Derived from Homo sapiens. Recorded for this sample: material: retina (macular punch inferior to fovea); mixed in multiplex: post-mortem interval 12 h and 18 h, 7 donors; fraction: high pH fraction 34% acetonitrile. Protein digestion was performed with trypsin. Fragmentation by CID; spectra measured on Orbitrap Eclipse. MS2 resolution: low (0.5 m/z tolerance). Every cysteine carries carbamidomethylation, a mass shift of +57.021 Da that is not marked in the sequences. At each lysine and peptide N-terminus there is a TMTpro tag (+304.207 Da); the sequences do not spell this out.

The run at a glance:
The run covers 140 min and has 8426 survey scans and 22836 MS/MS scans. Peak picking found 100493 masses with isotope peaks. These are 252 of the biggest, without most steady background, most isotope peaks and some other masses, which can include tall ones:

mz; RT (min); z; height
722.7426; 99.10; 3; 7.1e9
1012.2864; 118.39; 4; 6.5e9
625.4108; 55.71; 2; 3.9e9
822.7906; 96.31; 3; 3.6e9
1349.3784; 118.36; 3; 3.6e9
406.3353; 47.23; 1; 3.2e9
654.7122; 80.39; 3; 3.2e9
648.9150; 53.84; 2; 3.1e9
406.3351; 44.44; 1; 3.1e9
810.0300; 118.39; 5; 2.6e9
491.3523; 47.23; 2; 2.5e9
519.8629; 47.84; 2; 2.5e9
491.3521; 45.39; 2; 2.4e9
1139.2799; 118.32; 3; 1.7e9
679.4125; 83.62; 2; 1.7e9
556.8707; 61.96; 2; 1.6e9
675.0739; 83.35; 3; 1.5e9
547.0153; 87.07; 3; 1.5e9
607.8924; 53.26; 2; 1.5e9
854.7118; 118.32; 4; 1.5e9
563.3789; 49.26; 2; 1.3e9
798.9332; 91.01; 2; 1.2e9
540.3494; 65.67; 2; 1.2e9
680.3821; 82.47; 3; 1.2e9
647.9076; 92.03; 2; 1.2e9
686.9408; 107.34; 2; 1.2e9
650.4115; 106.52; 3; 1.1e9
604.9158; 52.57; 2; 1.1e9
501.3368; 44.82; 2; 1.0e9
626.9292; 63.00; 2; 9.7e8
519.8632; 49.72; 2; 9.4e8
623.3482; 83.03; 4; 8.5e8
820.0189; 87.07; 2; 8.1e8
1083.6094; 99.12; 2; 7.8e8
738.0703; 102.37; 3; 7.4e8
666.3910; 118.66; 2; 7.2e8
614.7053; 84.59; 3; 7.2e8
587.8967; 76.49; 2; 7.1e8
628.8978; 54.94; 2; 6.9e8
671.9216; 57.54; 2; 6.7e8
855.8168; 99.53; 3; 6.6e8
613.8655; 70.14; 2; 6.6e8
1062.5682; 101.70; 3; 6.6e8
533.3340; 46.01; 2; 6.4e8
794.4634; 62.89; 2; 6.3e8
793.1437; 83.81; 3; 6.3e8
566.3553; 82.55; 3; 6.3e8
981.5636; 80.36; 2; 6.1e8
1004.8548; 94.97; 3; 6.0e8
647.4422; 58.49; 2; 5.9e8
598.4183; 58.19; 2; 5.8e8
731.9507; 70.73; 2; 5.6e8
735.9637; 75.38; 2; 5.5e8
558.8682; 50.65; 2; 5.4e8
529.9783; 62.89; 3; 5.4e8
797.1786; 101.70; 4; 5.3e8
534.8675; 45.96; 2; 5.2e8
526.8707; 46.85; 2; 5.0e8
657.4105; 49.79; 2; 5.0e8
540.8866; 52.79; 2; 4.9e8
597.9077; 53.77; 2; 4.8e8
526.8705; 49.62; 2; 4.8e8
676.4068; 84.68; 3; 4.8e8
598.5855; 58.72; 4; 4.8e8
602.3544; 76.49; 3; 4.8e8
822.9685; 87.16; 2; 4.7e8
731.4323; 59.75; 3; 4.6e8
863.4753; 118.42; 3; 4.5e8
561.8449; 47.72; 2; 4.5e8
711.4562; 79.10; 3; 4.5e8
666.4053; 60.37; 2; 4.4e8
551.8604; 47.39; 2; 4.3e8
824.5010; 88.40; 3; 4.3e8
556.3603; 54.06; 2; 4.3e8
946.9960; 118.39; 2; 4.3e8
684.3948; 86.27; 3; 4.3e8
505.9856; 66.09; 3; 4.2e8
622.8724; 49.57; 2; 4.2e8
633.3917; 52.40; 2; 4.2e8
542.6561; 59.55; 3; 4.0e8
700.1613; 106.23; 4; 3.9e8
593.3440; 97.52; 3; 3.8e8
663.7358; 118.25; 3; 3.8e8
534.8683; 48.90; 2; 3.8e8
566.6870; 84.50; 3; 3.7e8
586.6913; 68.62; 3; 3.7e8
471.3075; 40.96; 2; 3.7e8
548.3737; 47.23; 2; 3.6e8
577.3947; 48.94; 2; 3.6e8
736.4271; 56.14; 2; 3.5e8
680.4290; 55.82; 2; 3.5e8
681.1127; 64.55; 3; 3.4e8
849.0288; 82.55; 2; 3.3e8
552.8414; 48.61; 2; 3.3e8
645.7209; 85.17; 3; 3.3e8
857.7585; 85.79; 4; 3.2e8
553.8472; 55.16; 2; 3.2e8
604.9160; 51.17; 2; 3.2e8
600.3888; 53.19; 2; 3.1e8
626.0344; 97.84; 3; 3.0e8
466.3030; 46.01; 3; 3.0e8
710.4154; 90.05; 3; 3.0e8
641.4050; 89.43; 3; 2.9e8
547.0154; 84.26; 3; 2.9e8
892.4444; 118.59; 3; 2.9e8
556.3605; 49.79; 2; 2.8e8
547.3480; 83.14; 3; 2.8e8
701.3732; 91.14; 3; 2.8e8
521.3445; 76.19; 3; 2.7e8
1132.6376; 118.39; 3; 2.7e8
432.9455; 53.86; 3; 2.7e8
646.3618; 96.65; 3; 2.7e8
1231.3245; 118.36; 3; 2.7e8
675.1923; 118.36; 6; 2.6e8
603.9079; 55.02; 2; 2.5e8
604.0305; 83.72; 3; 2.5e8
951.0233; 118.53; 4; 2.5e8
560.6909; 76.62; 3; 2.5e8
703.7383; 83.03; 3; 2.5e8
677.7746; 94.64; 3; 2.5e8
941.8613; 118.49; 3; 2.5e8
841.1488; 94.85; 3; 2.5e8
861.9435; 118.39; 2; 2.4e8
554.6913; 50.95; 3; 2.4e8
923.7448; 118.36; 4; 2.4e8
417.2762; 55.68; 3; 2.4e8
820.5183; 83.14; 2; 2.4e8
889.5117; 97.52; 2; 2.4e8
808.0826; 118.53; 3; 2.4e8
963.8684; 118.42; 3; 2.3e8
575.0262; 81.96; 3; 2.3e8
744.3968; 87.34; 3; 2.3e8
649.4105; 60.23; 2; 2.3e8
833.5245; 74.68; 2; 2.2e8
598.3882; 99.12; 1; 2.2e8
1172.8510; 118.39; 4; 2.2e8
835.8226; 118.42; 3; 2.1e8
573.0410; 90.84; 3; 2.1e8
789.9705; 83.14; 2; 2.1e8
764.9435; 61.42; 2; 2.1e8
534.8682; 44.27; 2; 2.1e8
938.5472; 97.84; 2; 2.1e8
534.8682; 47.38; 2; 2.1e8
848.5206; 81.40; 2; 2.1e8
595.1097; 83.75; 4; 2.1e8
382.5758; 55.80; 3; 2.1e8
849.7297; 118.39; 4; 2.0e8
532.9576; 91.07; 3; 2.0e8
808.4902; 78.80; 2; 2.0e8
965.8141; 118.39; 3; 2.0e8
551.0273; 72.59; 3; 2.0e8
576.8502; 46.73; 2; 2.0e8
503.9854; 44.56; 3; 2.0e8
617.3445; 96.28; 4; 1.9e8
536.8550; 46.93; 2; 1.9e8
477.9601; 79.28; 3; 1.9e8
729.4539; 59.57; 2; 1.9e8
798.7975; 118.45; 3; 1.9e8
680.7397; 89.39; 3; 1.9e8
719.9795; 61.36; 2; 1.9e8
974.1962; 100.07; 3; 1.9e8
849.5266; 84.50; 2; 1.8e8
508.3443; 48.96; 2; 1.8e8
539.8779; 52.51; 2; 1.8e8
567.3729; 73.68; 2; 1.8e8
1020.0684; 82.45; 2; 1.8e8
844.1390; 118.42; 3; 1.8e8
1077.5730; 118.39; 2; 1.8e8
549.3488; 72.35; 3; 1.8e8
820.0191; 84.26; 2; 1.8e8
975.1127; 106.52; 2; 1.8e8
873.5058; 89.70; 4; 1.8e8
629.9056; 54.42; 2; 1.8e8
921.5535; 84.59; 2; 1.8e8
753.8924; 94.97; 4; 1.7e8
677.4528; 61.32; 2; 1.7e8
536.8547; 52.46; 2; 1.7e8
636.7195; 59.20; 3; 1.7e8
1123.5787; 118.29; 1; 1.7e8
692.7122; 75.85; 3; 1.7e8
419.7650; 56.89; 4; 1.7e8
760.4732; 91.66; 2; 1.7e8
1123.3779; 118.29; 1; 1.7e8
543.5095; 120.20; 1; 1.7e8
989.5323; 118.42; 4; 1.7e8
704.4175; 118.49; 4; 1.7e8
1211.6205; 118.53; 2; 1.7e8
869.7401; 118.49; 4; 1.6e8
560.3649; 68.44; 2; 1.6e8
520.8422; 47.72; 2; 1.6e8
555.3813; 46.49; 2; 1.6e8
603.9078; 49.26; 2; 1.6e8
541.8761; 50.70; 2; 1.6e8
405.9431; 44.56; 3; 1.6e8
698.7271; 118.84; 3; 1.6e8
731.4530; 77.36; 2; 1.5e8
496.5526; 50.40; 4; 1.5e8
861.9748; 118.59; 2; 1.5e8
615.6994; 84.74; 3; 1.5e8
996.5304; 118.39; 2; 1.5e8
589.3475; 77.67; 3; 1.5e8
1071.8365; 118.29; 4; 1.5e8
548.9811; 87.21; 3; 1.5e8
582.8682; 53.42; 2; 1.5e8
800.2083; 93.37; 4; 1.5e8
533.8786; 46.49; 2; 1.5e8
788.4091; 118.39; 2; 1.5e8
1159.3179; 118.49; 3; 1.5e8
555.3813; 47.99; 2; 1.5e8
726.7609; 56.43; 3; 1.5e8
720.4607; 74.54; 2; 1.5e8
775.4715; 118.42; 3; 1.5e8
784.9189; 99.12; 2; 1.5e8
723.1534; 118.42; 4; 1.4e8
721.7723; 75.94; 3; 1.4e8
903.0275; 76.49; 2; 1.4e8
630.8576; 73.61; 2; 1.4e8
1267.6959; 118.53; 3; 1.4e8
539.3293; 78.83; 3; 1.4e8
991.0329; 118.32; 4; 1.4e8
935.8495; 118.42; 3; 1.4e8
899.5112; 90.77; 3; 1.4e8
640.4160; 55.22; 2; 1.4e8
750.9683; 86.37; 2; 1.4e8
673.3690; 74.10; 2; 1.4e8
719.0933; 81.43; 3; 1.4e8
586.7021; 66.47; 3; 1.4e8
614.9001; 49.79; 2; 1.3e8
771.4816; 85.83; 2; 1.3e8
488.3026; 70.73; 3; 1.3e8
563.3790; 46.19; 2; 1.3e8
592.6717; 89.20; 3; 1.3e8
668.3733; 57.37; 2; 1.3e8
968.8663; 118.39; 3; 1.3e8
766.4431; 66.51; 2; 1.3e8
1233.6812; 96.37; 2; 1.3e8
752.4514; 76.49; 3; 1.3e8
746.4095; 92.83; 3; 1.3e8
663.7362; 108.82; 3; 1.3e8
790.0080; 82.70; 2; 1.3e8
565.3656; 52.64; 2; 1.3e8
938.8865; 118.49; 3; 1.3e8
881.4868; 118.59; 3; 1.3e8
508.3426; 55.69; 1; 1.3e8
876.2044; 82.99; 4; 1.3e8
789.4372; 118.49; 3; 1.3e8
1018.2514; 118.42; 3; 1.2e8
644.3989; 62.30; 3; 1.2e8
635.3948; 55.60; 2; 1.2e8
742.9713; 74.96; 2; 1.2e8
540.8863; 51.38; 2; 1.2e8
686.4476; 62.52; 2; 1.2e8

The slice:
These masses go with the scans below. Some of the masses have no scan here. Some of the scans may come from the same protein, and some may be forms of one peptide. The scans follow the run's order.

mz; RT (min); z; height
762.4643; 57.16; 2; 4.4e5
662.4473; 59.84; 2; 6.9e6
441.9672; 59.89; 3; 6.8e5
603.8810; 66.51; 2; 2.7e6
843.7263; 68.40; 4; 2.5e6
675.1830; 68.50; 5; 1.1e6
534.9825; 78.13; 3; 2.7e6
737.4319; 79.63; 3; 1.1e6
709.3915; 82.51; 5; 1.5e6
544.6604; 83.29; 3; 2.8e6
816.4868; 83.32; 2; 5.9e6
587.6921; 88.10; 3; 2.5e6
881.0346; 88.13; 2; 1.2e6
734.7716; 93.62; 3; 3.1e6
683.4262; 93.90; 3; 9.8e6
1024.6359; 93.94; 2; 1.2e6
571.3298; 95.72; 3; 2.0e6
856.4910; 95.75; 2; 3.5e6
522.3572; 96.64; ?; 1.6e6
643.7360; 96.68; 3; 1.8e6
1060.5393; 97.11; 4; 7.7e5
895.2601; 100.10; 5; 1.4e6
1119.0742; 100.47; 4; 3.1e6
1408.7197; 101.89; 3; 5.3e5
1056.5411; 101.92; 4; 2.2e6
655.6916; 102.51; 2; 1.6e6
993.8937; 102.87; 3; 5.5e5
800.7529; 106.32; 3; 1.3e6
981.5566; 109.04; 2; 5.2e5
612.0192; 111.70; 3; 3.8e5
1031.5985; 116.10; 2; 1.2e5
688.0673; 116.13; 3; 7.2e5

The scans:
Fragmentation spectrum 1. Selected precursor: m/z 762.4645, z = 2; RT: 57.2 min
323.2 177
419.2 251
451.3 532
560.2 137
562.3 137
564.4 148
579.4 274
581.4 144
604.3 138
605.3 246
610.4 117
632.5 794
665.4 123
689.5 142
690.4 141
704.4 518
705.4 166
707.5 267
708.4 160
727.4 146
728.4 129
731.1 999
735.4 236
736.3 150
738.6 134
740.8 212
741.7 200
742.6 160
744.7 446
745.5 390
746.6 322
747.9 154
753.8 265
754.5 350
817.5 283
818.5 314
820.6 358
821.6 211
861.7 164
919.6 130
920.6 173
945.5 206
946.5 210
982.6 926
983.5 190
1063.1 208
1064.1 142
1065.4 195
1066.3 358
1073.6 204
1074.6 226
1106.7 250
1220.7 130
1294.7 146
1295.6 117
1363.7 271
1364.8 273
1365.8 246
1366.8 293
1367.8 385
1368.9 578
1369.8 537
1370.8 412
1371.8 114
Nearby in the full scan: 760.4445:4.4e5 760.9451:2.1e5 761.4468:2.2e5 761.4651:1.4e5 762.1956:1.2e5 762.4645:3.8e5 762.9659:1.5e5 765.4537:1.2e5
Proposed sequence: NWVLQQK - firm, 99%
Source protein: A-kinase anchor protein 9 (AKAP9, Q99996)
Ions assigned: 451.3 y1 | 579.4 y2 | 707.5 y3 | 820.6 y4 | 919.6 y5 | 419.2 b1 | 605.3 b2 | 704.4 b3 | 817.5 b4 | 945.5 b5 | 1073.6 b6 | 689.5 y3-H2O | 705.4 b3 13C | 708.4 y3 13C | 821.6 y4 13C

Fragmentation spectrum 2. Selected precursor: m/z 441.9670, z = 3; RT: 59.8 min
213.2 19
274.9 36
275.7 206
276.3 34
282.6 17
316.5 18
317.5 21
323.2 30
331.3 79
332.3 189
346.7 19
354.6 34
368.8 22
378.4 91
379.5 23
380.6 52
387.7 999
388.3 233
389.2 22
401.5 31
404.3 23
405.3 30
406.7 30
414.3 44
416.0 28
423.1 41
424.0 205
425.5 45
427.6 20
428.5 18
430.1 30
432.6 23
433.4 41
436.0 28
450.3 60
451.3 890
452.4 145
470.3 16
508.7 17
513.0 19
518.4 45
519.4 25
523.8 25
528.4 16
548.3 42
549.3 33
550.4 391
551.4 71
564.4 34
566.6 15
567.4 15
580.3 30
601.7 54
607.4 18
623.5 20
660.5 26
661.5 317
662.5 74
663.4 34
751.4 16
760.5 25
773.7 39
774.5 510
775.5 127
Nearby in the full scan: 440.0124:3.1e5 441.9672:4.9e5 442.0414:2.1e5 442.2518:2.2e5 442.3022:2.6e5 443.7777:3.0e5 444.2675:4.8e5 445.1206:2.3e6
Proposed sequence: VSGILVK - good, 95%
Source protein: Cleavage and polyadenylation specificity factor subunit 3 (CPSF3, Q9UKF6)
Ions assigned: 451.3 y1 | 550.4 y2 | 275.7 y2^2 | 332.3 y3^2 | 404.3 b1 | 548.3 b3 | 661.5 b4 | 331.3 b4^2 | 774.5 b5 | 387.7 b5^2 | 433.4 y1-H2O | 452.4 y1 13C | 551.4 y2 13C | 662.5 b4 13C | 775.5 b5 13C

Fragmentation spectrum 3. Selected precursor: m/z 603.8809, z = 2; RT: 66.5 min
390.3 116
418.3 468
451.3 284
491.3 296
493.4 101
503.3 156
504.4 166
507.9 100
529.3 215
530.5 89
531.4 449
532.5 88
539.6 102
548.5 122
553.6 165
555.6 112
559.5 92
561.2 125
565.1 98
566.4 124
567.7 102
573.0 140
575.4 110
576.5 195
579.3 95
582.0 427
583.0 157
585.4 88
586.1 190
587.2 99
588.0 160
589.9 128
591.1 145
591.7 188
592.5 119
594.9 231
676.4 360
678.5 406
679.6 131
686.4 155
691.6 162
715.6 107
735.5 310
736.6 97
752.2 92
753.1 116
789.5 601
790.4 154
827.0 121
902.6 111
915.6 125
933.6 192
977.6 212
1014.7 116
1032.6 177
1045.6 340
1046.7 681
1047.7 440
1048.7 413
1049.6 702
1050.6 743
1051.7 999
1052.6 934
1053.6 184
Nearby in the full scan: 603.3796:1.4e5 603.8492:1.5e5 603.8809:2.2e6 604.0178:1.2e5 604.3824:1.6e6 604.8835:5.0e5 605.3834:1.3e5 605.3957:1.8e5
Proposed sequence: LLFGPTVR - firm, 99%
Source protein: Small ribosomal subunit protein uS2m (MRPS2, Q9Y399)
Ions assigned: 529.3 y5 | 676.4 y6 | 789.5 y7 | 418.3 b1 | 531.4 b2 | 678.5 b3 | 735.5 b4 | 933.6 b6 | 1032.6 b7 | 915.6 b6-H2O | 1014.7 b7-H2O | 390.3 a1 | 503.3 a2 | 594.9 precursor-H2O^2 | 530.5 y5 13C | 532.5 b2 13C | 679.6 b3 13C | 736.6 b4 13C | 790.4 y7 13C

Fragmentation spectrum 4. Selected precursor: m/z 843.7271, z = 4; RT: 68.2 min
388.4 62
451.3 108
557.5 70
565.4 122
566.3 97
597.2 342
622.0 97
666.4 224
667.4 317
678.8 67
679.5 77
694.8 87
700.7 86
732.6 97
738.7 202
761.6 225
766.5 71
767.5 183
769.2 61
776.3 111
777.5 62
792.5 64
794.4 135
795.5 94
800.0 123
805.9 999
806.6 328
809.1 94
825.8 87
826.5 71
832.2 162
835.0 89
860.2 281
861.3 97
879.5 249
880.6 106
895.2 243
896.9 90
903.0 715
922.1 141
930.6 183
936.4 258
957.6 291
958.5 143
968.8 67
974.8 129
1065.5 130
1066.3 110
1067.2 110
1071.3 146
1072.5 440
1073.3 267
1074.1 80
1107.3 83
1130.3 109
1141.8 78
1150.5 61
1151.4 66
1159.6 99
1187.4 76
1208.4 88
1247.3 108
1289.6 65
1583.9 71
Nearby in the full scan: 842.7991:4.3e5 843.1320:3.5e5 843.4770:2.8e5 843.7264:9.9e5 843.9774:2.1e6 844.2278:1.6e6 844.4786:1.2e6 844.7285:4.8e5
Proposed sequence: VFQSLPHENKPLTLSN[+0.9840]YQTNK - good, 90%
Source protein: Cystatin-B (CSTB, P04080)
Ions assigned: 451.3 y1 | 565.4 y2 | 666.4 y3 | 794.4 y4 | 957.6 y5 | 1072.5 y6 | 1159.6 y7 | 1583.9 y11 | 792.5 y11^2 | 1065.5 y13^2 | 1130.3 y14^2 | 1247.3 y16^2 | 832.2 y16^3 | 679.5 b3 | 766.5 b4 | 879.5 b5 | 557.5 b7^2 | 622.0 b8^2 | 895.2 b10^2 | 597.2 b10^3 | 667.4 b12^3 | 1107.3 b14^2 | 738.7 b14^3 | 1150.5 b15^2 | 767.5 b15^3 | 1208.4 b16^2 | 805.9 b16^3 | 1289.6 b17^2 | 860.2 b17^3 | 903.0 b18^3 | 974.8 b20^3 | 1141.8 b15-H2O^2 | 880.6 b5 13C | 1073.3 y6 13C

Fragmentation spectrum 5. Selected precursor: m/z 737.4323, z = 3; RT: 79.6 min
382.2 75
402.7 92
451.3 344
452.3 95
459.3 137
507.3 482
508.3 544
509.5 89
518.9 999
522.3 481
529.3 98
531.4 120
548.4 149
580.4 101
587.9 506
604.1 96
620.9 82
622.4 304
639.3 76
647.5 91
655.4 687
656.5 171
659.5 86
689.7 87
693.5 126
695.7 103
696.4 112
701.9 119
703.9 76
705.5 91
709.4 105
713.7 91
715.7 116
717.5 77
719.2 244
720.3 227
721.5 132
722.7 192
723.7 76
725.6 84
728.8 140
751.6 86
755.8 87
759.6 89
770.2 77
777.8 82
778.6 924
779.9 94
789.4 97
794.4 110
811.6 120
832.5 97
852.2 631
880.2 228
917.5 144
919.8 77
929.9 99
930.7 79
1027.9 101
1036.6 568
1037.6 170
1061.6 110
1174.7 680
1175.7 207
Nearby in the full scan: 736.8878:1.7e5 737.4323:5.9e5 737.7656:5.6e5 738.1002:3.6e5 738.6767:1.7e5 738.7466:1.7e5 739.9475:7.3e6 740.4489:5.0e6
Proposed sequence: LSNNALSGLPQGVFGK - firm, 99%
Source protein: Carboxypeptidase N subunit 2 (CPN2, P22792)
Ions assigned: 451.3 y1 | 508.3 y2 | 655.4 y3 | 811.6 y5 | 1036.6 y7 | 518.9 y7^2 | 604.1 y9^2 | 647.5 y10^2 | 703.9 y11^2 | 917.5 b6 | 1061.6 b8 | 531.4 b8^2 | 1174.7 b9 | 587.9 b9^2 | 778.6 b13^2 | 852.2 b14^2 | 522.3 b8-H2O^2 | 452.3 y1 13C | 509.5 y2 13C | 656.5 y3 13C | 1037.6 y7 13C | 1175.7 b9 13C

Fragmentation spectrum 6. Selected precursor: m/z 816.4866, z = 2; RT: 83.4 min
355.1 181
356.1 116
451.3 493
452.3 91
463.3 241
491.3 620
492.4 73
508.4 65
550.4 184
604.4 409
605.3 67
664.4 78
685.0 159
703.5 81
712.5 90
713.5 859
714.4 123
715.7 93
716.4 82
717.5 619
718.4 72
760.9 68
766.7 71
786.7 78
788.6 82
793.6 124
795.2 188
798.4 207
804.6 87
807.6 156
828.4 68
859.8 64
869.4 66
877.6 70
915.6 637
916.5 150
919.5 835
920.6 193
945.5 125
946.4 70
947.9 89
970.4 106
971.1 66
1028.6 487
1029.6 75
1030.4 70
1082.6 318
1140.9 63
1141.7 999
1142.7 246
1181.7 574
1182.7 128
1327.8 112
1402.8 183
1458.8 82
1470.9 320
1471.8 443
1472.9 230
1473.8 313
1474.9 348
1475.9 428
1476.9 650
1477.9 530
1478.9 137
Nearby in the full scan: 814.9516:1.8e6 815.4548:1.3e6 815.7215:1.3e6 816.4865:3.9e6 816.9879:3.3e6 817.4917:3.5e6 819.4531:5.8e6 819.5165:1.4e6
Proposed sequence: WLLSDYVK - firm, 99%
Source protein: Cleavage and polyadenylation specificity factor subunit 3 (CPSF3, Q9UKF6)
Ions assigned: 451.3 y1 | 550.4 y2 | 713.5 y3 | 828.4 y4 | 915.6 y5 | 1028.6 y6 | 1141.7 y7 | 491.3 b1 | 604.4 b2 | 717.5 b3 | 804.6 b4 | 919.5 b5 | 1082.6 b6 | 1181.7 b7 | 463.3 a1 | 807.6 precursor-H2O^2 | 452.3 y1 13C | 492.4 b1 13C | 605.3 b2 13C | 714.4 y3 13C | 718.4 b3 13C | 916.5 y5 13C | 920.6 b5 13C | 1029.6 y6 13C | 1142.7 y7 13C | 1182.7 b7 13C

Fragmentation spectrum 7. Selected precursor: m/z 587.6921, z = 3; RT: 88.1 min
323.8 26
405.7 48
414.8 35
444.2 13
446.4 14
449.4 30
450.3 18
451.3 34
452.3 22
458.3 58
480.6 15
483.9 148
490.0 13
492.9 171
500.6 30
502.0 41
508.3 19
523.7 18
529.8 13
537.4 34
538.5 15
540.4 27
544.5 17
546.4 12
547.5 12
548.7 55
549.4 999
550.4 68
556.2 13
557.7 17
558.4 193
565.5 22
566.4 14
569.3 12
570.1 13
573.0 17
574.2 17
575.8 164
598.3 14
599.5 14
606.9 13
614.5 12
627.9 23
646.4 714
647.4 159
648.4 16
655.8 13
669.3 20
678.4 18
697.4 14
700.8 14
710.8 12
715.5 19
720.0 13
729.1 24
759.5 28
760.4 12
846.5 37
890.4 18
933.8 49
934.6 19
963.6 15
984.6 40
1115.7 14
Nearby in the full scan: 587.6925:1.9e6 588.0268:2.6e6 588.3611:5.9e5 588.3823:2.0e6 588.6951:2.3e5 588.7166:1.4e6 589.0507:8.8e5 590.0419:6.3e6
Proposed sequence: LPVTLSSIPVFQR - firm, 99%
Source protein: Neutral alpha-glucosidase AB (GANAB, Q14697)
Ions assigned: 549.4 y4 | 646.4 y5 | 323.8 y5^2 | 759.5 y6 | 846.5 y7 | 502.0 b7^2 | 558.4 b8^2 | 565.5 y10-H2O^2 | 449.4 b6-H2O^2 | 984.6 b7-H2O | 492.9 b7-H2O^2 | 550.4 y4 13C | 647.4 y5 13C | 760.4 y6 13C

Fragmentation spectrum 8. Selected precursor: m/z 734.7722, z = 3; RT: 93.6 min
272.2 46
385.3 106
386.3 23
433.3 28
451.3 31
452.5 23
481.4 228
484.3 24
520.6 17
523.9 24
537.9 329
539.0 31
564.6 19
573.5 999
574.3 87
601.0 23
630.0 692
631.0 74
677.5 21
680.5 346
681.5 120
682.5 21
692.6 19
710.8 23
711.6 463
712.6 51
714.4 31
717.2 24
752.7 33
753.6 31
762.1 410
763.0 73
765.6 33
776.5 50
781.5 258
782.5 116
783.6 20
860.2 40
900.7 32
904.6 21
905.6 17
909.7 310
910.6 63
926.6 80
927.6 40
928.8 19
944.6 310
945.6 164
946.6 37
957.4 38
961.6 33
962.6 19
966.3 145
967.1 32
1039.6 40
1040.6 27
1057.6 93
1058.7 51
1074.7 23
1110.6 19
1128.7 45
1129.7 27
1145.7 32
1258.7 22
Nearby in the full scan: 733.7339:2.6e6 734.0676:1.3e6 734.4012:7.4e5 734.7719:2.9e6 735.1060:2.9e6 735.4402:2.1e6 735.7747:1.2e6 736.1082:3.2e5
Proposed sequence: QPFVQGLALYTPVVLPR - firm, 99%
Source protein: Angiotensinogen (AGT, P01019)
Ions assigned: 272.2 y2 | 385.3 y3 | 484.3 y4 | 680.5 y6 | 781.5 y7 | 944.6 y8 | 1057.6 y9 | 1128.7 y10 | 433.3 b1 | 677.5 b3 | 776.5 b4 | 904.6 b5 | 961.6 b6 | 481.4 b6^2 | 1074.7 b7 | 537.9 b7^2 | 1145.7 b8 | 573.5 b8^2 | 1258.7 b9 | 630.0 b9^2 | 711.6 b10^2 | 762.1 b11^2 | 860.2 b13^2 | 909.7 b14^2 | 966.3 b15^2 | 926.6 y8-H2O | 1039.6 y9-H2O | 386.3 y3 13C | 681.5 y6 13C | 782.5 y7 13C | 927.6 y8-H2O 13C | 945.6 y8 13C | 962.6 b6 13C | 1058.7 y9 13C | 1129.7 y10 13C

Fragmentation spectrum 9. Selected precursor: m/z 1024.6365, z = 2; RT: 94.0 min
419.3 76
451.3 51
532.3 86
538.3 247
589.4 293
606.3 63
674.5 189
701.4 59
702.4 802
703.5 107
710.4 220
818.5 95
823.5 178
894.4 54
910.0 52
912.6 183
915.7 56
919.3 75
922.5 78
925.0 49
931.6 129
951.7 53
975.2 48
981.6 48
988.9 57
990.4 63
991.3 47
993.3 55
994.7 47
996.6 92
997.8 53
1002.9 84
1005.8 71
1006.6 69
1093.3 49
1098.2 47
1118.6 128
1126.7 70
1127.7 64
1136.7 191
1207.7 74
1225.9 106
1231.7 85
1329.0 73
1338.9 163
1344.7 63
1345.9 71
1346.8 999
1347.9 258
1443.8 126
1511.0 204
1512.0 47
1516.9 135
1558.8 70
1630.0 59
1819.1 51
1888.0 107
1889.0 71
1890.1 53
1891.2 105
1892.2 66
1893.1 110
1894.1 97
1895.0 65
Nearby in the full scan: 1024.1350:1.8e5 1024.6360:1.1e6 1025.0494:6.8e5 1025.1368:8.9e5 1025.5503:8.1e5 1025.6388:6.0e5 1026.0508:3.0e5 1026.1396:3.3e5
Proposed sequence: NLGIPIITVLGDSK - firm, 99%
Source protein: Cytoskeleton-associated protein 5 (CKAP5, Q14008)
Ions assigned: 451.3 y1 | 538.3 y2 | 710.4 y4 | 823.5 y5 | 922.5 y6 | 1136.7 y8 | 1346.8 y10 | 1516.9 y12 | 1630.0 y13 | 419.3 b1 | 532.3 b2 | 589.4 b3 | 702.4 b4 | 912.6 b6 | 1126.7 b8 | 1225.9 b9 | 1338.9 b10 | 1511.0 b12 | 1118.6 y8-H2O | 1231.7 y9-H2O | 1207.7 b9-H2O | 674.5 a4 | 703.5 b4 13C | 1347.9 y10 13C | 1512.0 b12 13C

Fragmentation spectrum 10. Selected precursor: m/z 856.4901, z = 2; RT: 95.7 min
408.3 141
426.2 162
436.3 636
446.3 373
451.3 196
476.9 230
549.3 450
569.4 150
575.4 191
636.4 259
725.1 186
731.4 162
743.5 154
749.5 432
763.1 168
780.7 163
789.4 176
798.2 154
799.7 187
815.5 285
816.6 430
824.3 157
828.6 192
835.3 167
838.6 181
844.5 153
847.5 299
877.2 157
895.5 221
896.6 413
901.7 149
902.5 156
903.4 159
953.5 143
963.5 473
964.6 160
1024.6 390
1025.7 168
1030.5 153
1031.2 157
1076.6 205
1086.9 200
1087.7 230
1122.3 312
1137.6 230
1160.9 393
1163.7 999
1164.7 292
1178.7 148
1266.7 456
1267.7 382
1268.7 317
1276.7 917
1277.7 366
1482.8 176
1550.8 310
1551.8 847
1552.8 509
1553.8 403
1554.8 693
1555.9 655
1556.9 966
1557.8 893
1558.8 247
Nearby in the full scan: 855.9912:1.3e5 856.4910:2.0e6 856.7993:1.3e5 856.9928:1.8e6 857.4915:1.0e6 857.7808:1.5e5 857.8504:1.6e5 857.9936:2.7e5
Proposed sequence: MISLFQIESLAR - firm, 99%
Source protein: Cytoskeleton-associated protein 5 (CKAP5, Q14008)
Ions assigned: 446.3 y4 | 575.4 y5 | 816.6 y7 | 963.5 y8 | 1076.6 y9 | 1163.7 y10 | 1276.7 y11 | 436.3 b1 | 549.3 b2 | 636.4 b3 | 749.5 b4 | 896.6 b5 | 1024.6 b6 | 1137.6 b7 | 1266.7 b8 | 731.4 b4-H2O | 408.3 a1 | 847.5 precursor-H2O^2 | 964.6 y8 13C | 1025.7 b6 13C | 1164.7 y10 13C | 1267.7 b8 13C | 1277.7 y11 13C

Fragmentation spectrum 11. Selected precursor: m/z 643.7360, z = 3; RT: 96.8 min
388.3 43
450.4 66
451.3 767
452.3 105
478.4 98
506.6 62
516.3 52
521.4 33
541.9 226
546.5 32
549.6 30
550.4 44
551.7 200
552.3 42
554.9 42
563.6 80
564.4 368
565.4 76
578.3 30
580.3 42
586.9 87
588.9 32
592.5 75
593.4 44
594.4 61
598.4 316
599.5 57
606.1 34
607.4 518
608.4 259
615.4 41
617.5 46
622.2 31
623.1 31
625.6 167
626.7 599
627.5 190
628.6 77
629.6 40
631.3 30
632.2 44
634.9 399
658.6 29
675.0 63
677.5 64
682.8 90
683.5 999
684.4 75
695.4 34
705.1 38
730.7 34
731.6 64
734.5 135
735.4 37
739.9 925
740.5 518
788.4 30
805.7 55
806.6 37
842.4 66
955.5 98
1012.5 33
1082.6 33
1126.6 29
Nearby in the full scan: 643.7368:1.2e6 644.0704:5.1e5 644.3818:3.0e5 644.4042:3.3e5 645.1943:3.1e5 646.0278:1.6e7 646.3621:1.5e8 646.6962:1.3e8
Proposed sequence: TLYTDIAIGLLK - good, 90%
Source protein: Probable ATP-dependent RNA helicase DHX35 (DHX35, Q9H5Z1)
Ions assigned: 451.3 y1 | 564.4 y2 | 677.5 y3 | 734.5 y4 | 516.3 y7^2 | 1082.6 b7 | 541.9 b7^2 | 598.4 b8^2 | 626.7 b9^2 | 683.5 b10^2 | 739.9 b11^2 | 452.3 y1 13C | 565.4 y2 13C | 735.4 y4 13C

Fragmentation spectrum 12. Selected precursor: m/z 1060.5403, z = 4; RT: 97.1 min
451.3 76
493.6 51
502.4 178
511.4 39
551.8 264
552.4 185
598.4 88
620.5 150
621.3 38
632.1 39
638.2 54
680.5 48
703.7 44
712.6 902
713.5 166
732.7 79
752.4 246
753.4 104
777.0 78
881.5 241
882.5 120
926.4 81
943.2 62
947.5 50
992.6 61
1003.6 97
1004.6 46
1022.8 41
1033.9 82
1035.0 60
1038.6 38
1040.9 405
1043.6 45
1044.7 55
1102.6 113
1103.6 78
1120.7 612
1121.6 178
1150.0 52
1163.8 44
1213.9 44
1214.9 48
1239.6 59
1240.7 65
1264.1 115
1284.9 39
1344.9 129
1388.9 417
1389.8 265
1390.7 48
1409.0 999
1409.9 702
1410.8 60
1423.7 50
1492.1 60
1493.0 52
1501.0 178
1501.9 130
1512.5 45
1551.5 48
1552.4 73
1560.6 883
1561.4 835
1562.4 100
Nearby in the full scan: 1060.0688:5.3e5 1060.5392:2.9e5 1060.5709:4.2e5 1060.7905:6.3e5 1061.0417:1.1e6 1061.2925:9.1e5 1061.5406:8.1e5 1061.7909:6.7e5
Proposed sequence: IGYNPATVPFVPISGWHGDNM[+15.9949]LEPSPNM[+15.9949]PWFK - good, 90%
Source protein: Elongation factor 1-alpha 2 (EEF1A2, Q05639)
Ions assigned: 451.3 y1 | 598.4 y2 | 881.5 y4 | 1239.6 y7 | 1423.7 y9 | 712.6 y9^2 | 777.0 y10^2 | 1388.9 y21^2 | 926.4 y21^3 | 1560.6 y24^2 | 1040.9 y24^3 | 638.2 b3 | 752.4 b4 | 1120.7 b8 | 1409.0 b23^2 | 1501.0 b25^2 | 1003.6 b7-H2O | 1102.6 b8-H2O | 620.5 b3-H2O or y7^2 | 753.4 b4 13C | 882.5 y4 13C | 1121.6 b8 13C

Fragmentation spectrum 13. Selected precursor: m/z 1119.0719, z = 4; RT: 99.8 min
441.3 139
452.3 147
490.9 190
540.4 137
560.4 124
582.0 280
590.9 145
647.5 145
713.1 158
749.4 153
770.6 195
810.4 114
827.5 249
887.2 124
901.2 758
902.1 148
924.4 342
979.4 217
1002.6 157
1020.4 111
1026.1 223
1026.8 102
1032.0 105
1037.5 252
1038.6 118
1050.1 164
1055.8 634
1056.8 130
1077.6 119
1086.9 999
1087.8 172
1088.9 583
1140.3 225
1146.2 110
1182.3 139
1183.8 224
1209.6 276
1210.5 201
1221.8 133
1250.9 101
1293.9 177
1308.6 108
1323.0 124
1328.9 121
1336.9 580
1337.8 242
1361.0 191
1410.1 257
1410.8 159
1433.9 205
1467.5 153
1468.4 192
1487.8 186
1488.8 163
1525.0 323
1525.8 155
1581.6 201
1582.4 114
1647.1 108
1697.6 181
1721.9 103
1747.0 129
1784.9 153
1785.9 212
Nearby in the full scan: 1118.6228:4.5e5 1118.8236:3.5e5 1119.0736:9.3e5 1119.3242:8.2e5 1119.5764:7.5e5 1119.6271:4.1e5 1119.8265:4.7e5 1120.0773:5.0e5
Proposed sequence: AALPSHVVTMLDNFPTNLHPM[+15.9949]SQLSAAVTALNSESNFAR with an M+1 precursor - good, 85%; alternatively another sequence or form - speculative, 15%
Source protein: Citrate synthase, mitochondrial (CS, O75390)
Ions assigned: 810.4 y7 | 924.4 y8 | 1037.5 y9 | 1209.6 y11 | 1308.6 y12 | 1336.9 y25^2 | 1467.5 y27^2 | 1525.0 y28^2 | 1581.6 y29^2 | 1647.1 y30^2 | 1697.6 y31^2 | 1747.0 y32^2 | 560.4 b3 | 441.3 b6^2 | 490.9 b7^2 | 540.4 b8^2 | 590.9 b9^2 | 713.1 b11^2 | 770.6 b12^2 | 827.5 b13^2 | 901.2 b14^2 | 1182.3 b19^2 | 1468.4 b24^2 | 979.4 b24^3 | 1032.0 b26^3 | 1088.9 b28^3 | 1146.2 b30^3 | 1183.8 b31^3 | 1250.9 b33^3 | 1323.0 b35^3 | 1055.8 y20^2 or b27^3 | 1221.8 b20-H2O^2 or b32^3 | 1293.9 b34^3 or b10-H2O | 1410.1 y26^2 or b37^3 | 1038.6 y9 13C | 1210.5 y11 13C

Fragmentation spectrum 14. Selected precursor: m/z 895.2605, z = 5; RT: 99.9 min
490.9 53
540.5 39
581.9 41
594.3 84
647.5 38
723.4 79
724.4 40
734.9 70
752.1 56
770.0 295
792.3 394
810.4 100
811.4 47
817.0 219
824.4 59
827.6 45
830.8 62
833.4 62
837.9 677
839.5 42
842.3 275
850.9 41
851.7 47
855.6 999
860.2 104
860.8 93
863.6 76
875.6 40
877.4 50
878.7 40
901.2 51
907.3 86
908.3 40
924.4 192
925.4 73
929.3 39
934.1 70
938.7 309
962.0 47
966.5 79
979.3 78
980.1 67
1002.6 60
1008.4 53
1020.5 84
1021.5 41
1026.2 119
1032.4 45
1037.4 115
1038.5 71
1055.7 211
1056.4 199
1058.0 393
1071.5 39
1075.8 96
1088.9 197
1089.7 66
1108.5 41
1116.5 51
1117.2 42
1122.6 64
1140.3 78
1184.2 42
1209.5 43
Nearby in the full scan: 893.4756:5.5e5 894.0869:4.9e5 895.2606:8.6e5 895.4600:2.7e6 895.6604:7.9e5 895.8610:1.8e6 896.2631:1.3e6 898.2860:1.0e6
Proposed sequence: AALPSHVVTMLDNFPTNLHPM[+15.9949]SQLSAAVTALNSESNFAR - good, 85%; alternatively AALPSHVVTM[+15.9949]LDNFPTNLHPMSQLSAAVTALNSESNFAR - speculative, 5%
The peaks do not settle the modification site.
Source protein: Citrate synthase, mitochondrial (CS, O75390)
Ions assigned, assuming the first: 594.3 y5 | 723.4 y6 | 810.4 y7 | 924.4 y8 | 1037.4 y9 | 1108.5 y10 | 1209.5 y11 | 1055.7 y20^2 | 1088.9 b28^3 | 907.3 y8-NH3 | 1020.5 y9-NH3 | 724.4 y6 13C | 811.4 y7 13C | 908.3 y8-NH3 13C | 925.4 y8 13C | 1021.5 y9-NH3 13C | 1038.5 y9 13C

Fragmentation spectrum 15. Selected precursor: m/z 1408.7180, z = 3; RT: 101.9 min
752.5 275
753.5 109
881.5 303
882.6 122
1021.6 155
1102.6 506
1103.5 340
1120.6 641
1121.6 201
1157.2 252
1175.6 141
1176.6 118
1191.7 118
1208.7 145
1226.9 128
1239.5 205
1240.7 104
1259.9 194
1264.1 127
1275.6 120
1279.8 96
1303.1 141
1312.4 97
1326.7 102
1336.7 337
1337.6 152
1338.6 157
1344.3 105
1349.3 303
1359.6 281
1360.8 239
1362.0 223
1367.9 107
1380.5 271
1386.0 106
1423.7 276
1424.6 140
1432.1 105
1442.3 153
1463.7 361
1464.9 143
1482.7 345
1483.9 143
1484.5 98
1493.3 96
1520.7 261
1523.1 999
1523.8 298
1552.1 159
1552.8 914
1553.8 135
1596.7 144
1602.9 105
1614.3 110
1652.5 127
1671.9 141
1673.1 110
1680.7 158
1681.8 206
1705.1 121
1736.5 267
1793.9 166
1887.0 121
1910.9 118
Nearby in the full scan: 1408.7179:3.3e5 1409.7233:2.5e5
Proposed sequence: IGYNPATVPFVPISGWHGDNMLEPSPNM[+15.9949]PWFK with an M+1 precursor - good, 90%
Source protein: Elongation factor 1-alpha 2 (EEF1A2, Q05639)
Ions assigned: 881.5 y4 | 1239.5 y7 | 1326.7 y8 | 1423.7 y9 | 1910.9 y13 | 1275.6 y19^2 | 1552.1 y24^2 | 1652.5 y26^2 | 1736.5 y28^2 | 1793.9 y29^2 | 752.5 b4 | 1021.6 b7 | 1120.6 b8 | 1463.7 b11 | 1157.2 b19^2 | 1279.8 b21^2 | 1336.7 b22^2 | 1671.9 b28^2 | 1887.0 b31^2 | 1102.6 b8-H2O | 753.5 b4 13C | 882.6 y4 13C | 1103.5 b8-H2O 13C | 1121.6 b8 13C | 1424.6 y9 13C | 1464.9 b11 13C

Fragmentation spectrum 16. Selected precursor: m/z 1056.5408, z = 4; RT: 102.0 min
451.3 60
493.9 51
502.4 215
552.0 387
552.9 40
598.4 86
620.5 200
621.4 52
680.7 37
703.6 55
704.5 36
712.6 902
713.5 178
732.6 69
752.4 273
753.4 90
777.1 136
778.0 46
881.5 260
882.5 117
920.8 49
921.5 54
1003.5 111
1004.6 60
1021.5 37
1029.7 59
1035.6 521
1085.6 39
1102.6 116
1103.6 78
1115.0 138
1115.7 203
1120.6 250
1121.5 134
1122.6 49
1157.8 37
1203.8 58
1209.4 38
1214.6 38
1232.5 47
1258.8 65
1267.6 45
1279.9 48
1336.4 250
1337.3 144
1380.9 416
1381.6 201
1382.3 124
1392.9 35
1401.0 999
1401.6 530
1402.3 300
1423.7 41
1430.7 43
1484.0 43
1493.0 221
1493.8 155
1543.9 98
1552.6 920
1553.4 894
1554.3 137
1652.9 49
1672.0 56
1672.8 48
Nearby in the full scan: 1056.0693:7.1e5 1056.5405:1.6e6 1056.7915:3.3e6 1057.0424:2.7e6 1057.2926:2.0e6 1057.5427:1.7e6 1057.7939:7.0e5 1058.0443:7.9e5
Compared with scan 12, the neutral mass is about 16.00 Da lighter. The peaks in common include that scan's b4, b8, y1, y2, y4, y9, y9^2 and y10^2. Moved by the same mass, divided by the ion's charge: that scan's b23^2 to 1401.0, b25^2 to 1493.0, y21^2 to 1380.9, y24^3 to 1035.6.
Proposed sequence: IGYNPATVPFVPISGWHGDNMLEPSPNM[+15.9949]PWFK - good, 90%
Source protein: Elongation factor 1-alpha 2 (EEF1A2, Q05639)
Ions assigned: 451.3 y1 | 598.4 y2 | 881.5 y4 | 1423.7 y9 | 712.6 y9^2 | 777.1 y10^2 | 1203.8 y17^2 | 1380.9 y21^2 | 1035.6 y24^3 | 752.4 b4 | 1021.5 b7 | 1120.6 b8 | 1279.9 b21^2 | 1336.4 b22^2 | 1401.0 b23^2 | 1493.0 b25^2 | 1672.0 b28^2 | 1003.5 b7-H2O | 1102.6 b8-H2O | 620.5 y7^2 or b3-H2O | 1543.9 b12-NH3 or y24-NH3^2 | 1552.6 y10 or y24^2 | 753.4 b4 13C | 882.5 y4 13C | 1121.5 b8 13C

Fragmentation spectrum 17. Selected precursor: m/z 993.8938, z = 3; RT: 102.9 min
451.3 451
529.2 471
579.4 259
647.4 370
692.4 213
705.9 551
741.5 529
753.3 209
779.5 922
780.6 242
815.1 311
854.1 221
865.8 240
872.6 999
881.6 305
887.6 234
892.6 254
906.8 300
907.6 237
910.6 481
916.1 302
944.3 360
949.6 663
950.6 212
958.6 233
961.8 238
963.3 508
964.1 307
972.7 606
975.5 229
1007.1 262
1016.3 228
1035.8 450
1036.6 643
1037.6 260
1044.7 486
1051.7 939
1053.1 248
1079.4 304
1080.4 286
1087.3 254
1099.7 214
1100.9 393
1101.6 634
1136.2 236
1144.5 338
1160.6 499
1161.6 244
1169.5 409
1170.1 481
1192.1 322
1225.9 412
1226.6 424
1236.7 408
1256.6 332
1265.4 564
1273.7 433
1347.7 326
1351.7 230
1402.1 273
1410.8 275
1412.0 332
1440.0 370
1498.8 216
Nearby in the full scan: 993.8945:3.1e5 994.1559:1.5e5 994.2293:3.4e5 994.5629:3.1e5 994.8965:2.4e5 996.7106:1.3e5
Proposed sequence: VDLSNVLDLHAFDSLSGISLQK - firm, 99%
Source protein: Zinc-regulated GTPase metalloprotein activator 1E (ZNG1E, Q5RIA9) (or a close relative)
Ions assigned: 451.3 y1 | 579.4 y2 | 692.4 y3 | 779.5 y4 | 892.6 y5 | 949.6 y6 | 1036.6 y7 | 1236.7 y9 | 1351.7 y10 | 1498.8 y11 | 854.1 y13^2 | 910.6 y14^2 | 1160.6 b8 | 1273.7 b9 | 1410.8 b10 | 705.9 b10^2 | 741.5 b11^2 | 815.1 b12^2 | 872.6 b13^2 | 916.1 b14^2 | 972.7 b15^2 | 1016.3 b16^2 | 1044.7 b17^2 | 1100.9 b18^2 | 1144.5 b19^2 | 1265.4 b21^2 | 1007.1 b16-H2O^2 | 780.6 y4 13C | 950.6 y6 13C | 1037.6 y7 13C | 1161.6 b8 13C

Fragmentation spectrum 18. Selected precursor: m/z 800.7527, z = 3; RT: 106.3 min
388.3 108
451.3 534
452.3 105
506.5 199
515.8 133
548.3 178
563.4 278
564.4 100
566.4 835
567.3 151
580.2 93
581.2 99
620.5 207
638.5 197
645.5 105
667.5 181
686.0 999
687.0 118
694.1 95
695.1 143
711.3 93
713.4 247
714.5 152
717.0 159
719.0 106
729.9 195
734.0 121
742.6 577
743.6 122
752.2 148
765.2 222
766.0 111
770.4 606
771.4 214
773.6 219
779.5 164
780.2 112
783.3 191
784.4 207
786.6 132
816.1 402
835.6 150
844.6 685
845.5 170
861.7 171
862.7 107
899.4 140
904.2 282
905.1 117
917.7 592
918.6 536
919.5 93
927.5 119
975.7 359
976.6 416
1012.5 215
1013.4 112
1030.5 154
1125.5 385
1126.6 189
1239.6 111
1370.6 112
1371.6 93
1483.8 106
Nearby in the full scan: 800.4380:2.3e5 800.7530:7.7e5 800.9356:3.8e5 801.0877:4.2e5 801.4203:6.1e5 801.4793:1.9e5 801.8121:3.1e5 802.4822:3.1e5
Proposed sequence: STSGFDIINMLM[+15.9949]GFDK - firm, 99%
Source protein: Armadillo-like helical domain-containing protein 3 (ARMH3, Q5T2E6)
Ions assigned: 451.3 y1 | 566.4 y2 | 713.4 y3 | 770.4 y4 | 1030.5 y6 | 515.8 y6^2 | 638.5 y8^2 | 695.1 y9^2 | 784.4 b5 | 899.4 b6 | 1125.5 b8 | 563.4 b8^2 | 1239.6 b9 | 620.5 b9^2 | 1370.6 b10 | 686.0 b10^2 | 1483.8 b11 | 742.6 b11^2 | 816.1 b12^2 | 844.6 b13^2 | 975.7 b15^2 | 548.3 y2-H2O | 835.6 b13-H2O^2 | 917.7 y5 or b14^2 | 1012.5 b7 or y6-H2O | 452.3 y1 13C | 567.3 y2 13C | 771.4 y4 13C | 1126.6 b8 13C | 1371.6 b10 13C

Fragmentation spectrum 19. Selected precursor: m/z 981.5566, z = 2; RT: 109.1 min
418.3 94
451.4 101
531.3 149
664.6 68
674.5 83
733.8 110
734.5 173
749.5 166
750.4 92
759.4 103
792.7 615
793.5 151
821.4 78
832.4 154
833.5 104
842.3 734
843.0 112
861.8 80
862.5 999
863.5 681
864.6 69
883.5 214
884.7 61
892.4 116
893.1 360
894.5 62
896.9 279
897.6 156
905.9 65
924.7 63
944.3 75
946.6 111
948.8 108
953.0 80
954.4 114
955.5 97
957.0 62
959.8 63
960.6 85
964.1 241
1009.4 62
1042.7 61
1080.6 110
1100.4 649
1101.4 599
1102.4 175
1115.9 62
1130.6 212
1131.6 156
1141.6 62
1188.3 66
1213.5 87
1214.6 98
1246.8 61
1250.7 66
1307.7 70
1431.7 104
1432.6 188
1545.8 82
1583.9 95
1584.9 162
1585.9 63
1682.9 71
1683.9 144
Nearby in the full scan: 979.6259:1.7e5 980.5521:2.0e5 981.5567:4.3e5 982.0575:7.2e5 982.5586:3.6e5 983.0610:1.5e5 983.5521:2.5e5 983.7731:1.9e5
Proposed sequence: IIFALPGNPVSAVVTC - firm, 99%
Source protein: Gephyrin (GPHN, Q9NQX3)
Ions assigned: 832.4 y8 | 1100.4 y11 | 1213.5 y12 | 1431.7 y14 | 418.3 b1 | 531.3 b2 | 749.5 b4 | 862.5 b5 | 959.8 b6 | 1130.6 b8 | 1583.9 b13 | 1682.9 b14 | 750.4 b4 13C | 833.5 y8 13C | 863.5 b5 13C | 1131.6 b8 13C

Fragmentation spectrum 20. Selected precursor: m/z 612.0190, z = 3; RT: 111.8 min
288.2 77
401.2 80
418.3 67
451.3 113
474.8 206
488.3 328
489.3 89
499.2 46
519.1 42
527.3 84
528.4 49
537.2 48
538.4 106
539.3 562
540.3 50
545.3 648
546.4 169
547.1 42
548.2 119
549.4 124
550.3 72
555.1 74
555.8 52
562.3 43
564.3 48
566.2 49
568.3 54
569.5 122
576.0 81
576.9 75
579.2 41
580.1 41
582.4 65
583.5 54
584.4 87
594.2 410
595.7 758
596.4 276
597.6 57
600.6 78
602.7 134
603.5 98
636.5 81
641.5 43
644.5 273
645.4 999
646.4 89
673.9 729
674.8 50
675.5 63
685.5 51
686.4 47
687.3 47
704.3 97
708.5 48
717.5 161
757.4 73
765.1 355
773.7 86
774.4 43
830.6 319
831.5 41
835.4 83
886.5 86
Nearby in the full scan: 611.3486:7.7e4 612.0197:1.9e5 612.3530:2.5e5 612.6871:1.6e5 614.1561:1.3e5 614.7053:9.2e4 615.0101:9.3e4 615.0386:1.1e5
Proposed sequence: AEGAAMLELVGSILR - firm, 99%
Source protein: Speckle targeted PIP5K1A-regulated poly(A) polymerase (TUT1, Q9H6E5)
Ions assigned: 288.2 y2 | 401.2 y3 | 488.3 y4 | 545.3 y5 | 644.5 y6 | 757.4 y7 | 886.5 y8 | 562.3 b3 | 704.3 b5 | 835.4 b6 | 474.8 b7^2 | 539.3 b8^2 | 595.7 b9^2 | 645.4 b10^2 | 673.9 b11^2 | 717.5 b12^2 | 830.6 b14^2 | 527.3 y5-H2O | 765.1 b13-H2O^2 | 489.3 y4 13C | 546.4 y5 13C

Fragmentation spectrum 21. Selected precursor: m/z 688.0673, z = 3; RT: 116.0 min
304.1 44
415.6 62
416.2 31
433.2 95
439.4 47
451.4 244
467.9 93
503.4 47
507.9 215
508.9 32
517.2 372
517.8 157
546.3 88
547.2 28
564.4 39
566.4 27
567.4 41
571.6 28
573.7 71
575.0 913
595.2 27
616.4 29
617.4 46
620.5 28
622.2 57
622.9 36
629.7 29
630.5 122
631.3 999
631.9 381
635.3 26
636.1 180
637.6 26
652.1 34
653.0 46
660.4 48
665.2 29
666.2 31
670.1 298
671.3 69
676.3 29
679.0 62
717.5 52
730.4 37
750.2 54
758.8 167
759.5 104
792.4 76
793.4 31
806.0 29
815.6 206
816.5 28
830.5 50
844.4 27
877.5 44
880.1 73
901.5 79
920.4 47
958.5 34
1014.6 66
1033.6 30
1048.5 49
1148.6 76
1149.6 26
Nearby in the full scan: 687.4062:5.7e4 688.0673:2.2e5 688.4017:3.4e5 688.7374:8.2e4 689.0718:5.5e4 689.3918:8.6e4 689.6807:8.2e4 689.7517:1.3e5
Proposed sequence: GELLLALQQVFLEER - good, 90%
Source protein: A-kinase anchor protein 9 (AKAP9, Q99996)
Ions assigned: 304.1 y2 | 433.2 y3 | 546.3 y4 | 792.4 y6 | 920.4 y7 | 1048.5 y8 | 717.5 b4 | 830.5 b5 | 901.5 b6 | 451.4 b6^2 | 1014.6 b7 | 507.9 b7^2 | 636.1 b9^2 | 758.8 b11^2 | 815.6 b12^2 | 880.1 b13^2 | 547.2 y4 13C | 793.4 y6 13C

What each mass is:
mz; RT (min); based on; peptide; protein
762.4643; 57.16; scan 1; NWVLQQK; AKAP9
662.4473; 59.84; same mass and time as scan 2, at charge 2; VSGILVK; CPSF3
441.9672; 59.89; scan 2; VSGILVK; CPSF3
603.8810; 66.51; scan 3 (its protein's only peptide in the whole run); LLFGPTVR; MRPS2 (rests on one peptide)
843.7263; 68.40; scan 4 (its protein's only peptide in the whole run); VFQSLPHENKPLTLSN[+0.9840]YQTNK; CSTB (rests on one peptide)
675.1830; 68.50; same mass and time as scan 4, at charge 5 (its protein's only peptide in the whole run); VFQSLPHENKPLTLSN[+0.9840]YQTNK; CSTB (rests on one peptide)
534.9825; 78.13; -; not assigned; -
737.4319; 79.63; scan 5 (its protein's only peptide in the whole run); LSNNALSGLPQGVFGK; CPN2 (rests on one peptide)
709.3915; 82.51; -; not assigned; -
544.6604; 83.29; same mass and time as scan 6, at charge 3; WLLSDYVK; CPSF3
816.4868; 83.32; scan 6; WLLSDYVK; CPSF3
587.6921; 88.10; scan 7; LPVTLSSIPVFQR; GANAB
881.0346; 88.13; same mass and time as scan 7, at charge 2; LPVTLSSIPVFQR; GANAB
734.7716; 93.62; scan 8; QPFVQGLALYTPVVLPR; AGT
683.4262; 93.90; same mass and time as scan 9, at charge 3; NLGIPIITVLGDSK; CKAP5
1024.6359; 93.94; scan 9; NLGIPIITVLGDSK; CKAP5
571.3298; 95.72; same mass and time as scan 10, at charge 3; MISLFQIESLAR; CKAP5
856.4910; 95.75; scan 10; MISLFQIESLAR; CKAP5
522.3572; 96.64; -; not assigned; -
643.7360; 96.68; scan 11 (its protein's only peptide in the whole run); TLYTDIAIGLLK; DHX35 (rests on one peptide)
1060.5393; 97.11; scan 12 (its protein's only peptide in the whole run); IGYNPATVPFVPISGWHGDNM[+15.9949]LEPSPNM[+15.9949]PWFK; EEF1A2 (rests on one peptide)
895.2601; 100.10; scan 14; AALPSHVVTMLDNFPTNLHPM[+15.9949]SQLSAAVTALNSESNFAR (site uncertain); CS
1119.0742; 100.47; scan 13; AALPSHVVTMLDNFPTNLHPM[+15.9949]SQLSAAVTALNSESNFAR with an M+1 precursor; CS
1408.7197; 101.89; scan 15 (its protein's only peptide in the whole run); IGYNPATVPFVPISGWHGDNMLEPSPNM[+15.9949]PWFK with an M+1 precursor; EEF1A2 (rests on one peptide)
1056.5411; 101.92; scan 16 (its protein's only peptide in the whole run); IGYNPATVPFVPISGWHGDNMLEPSPNM[+15.9949]PWFK; EEF1A2 (rests on one peptide)
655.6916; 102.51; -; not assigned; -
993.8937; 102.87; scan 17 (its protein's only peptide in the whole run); VDLSNVLDLHAFDSLSGISLQK; ZNG1E (or a close relative) (rests on one peptide)
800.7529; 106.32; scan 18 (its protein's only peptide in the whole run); STSGFDIINMLM[+15.9949]GFDK; ARMH3 (rests on one peptide)
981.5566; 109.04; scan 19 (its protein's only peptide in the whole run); IIFALPGNPVSAVVTC; GPHN (rests on one peptide)
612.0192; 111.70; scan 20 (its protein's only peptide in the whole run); AEGAAMLELVGSILR; TUT1 (rests on one peptide)
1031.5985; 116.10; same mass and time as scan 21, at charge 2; GELLLALQQVFLEER; AKAP9
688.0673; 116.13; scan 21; GELLLALQQVFLEER; AKAP9

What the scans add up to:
- Scans 1 and 21: 2 peptides of A-kinase anchor protein 9 (AKAP9, Q99996). These scans cover residues 3024-3038 and 3479-3485 of its 3907 residues.
- Scans 2 and 6: 2 peptides of Cleavage and polyadenylation specificity factor subunit 3 (CPSF3, Q9UKF6). These scans cover residues 105-112 and 481-487 of its 684 residues.
- Scans 9 and 10: 2 peptides of Cytoskeleton-associated protein 5 (CKAP5, Q14008). These scans cover residues 941-954 and 1621-1632 of its 2032 residues.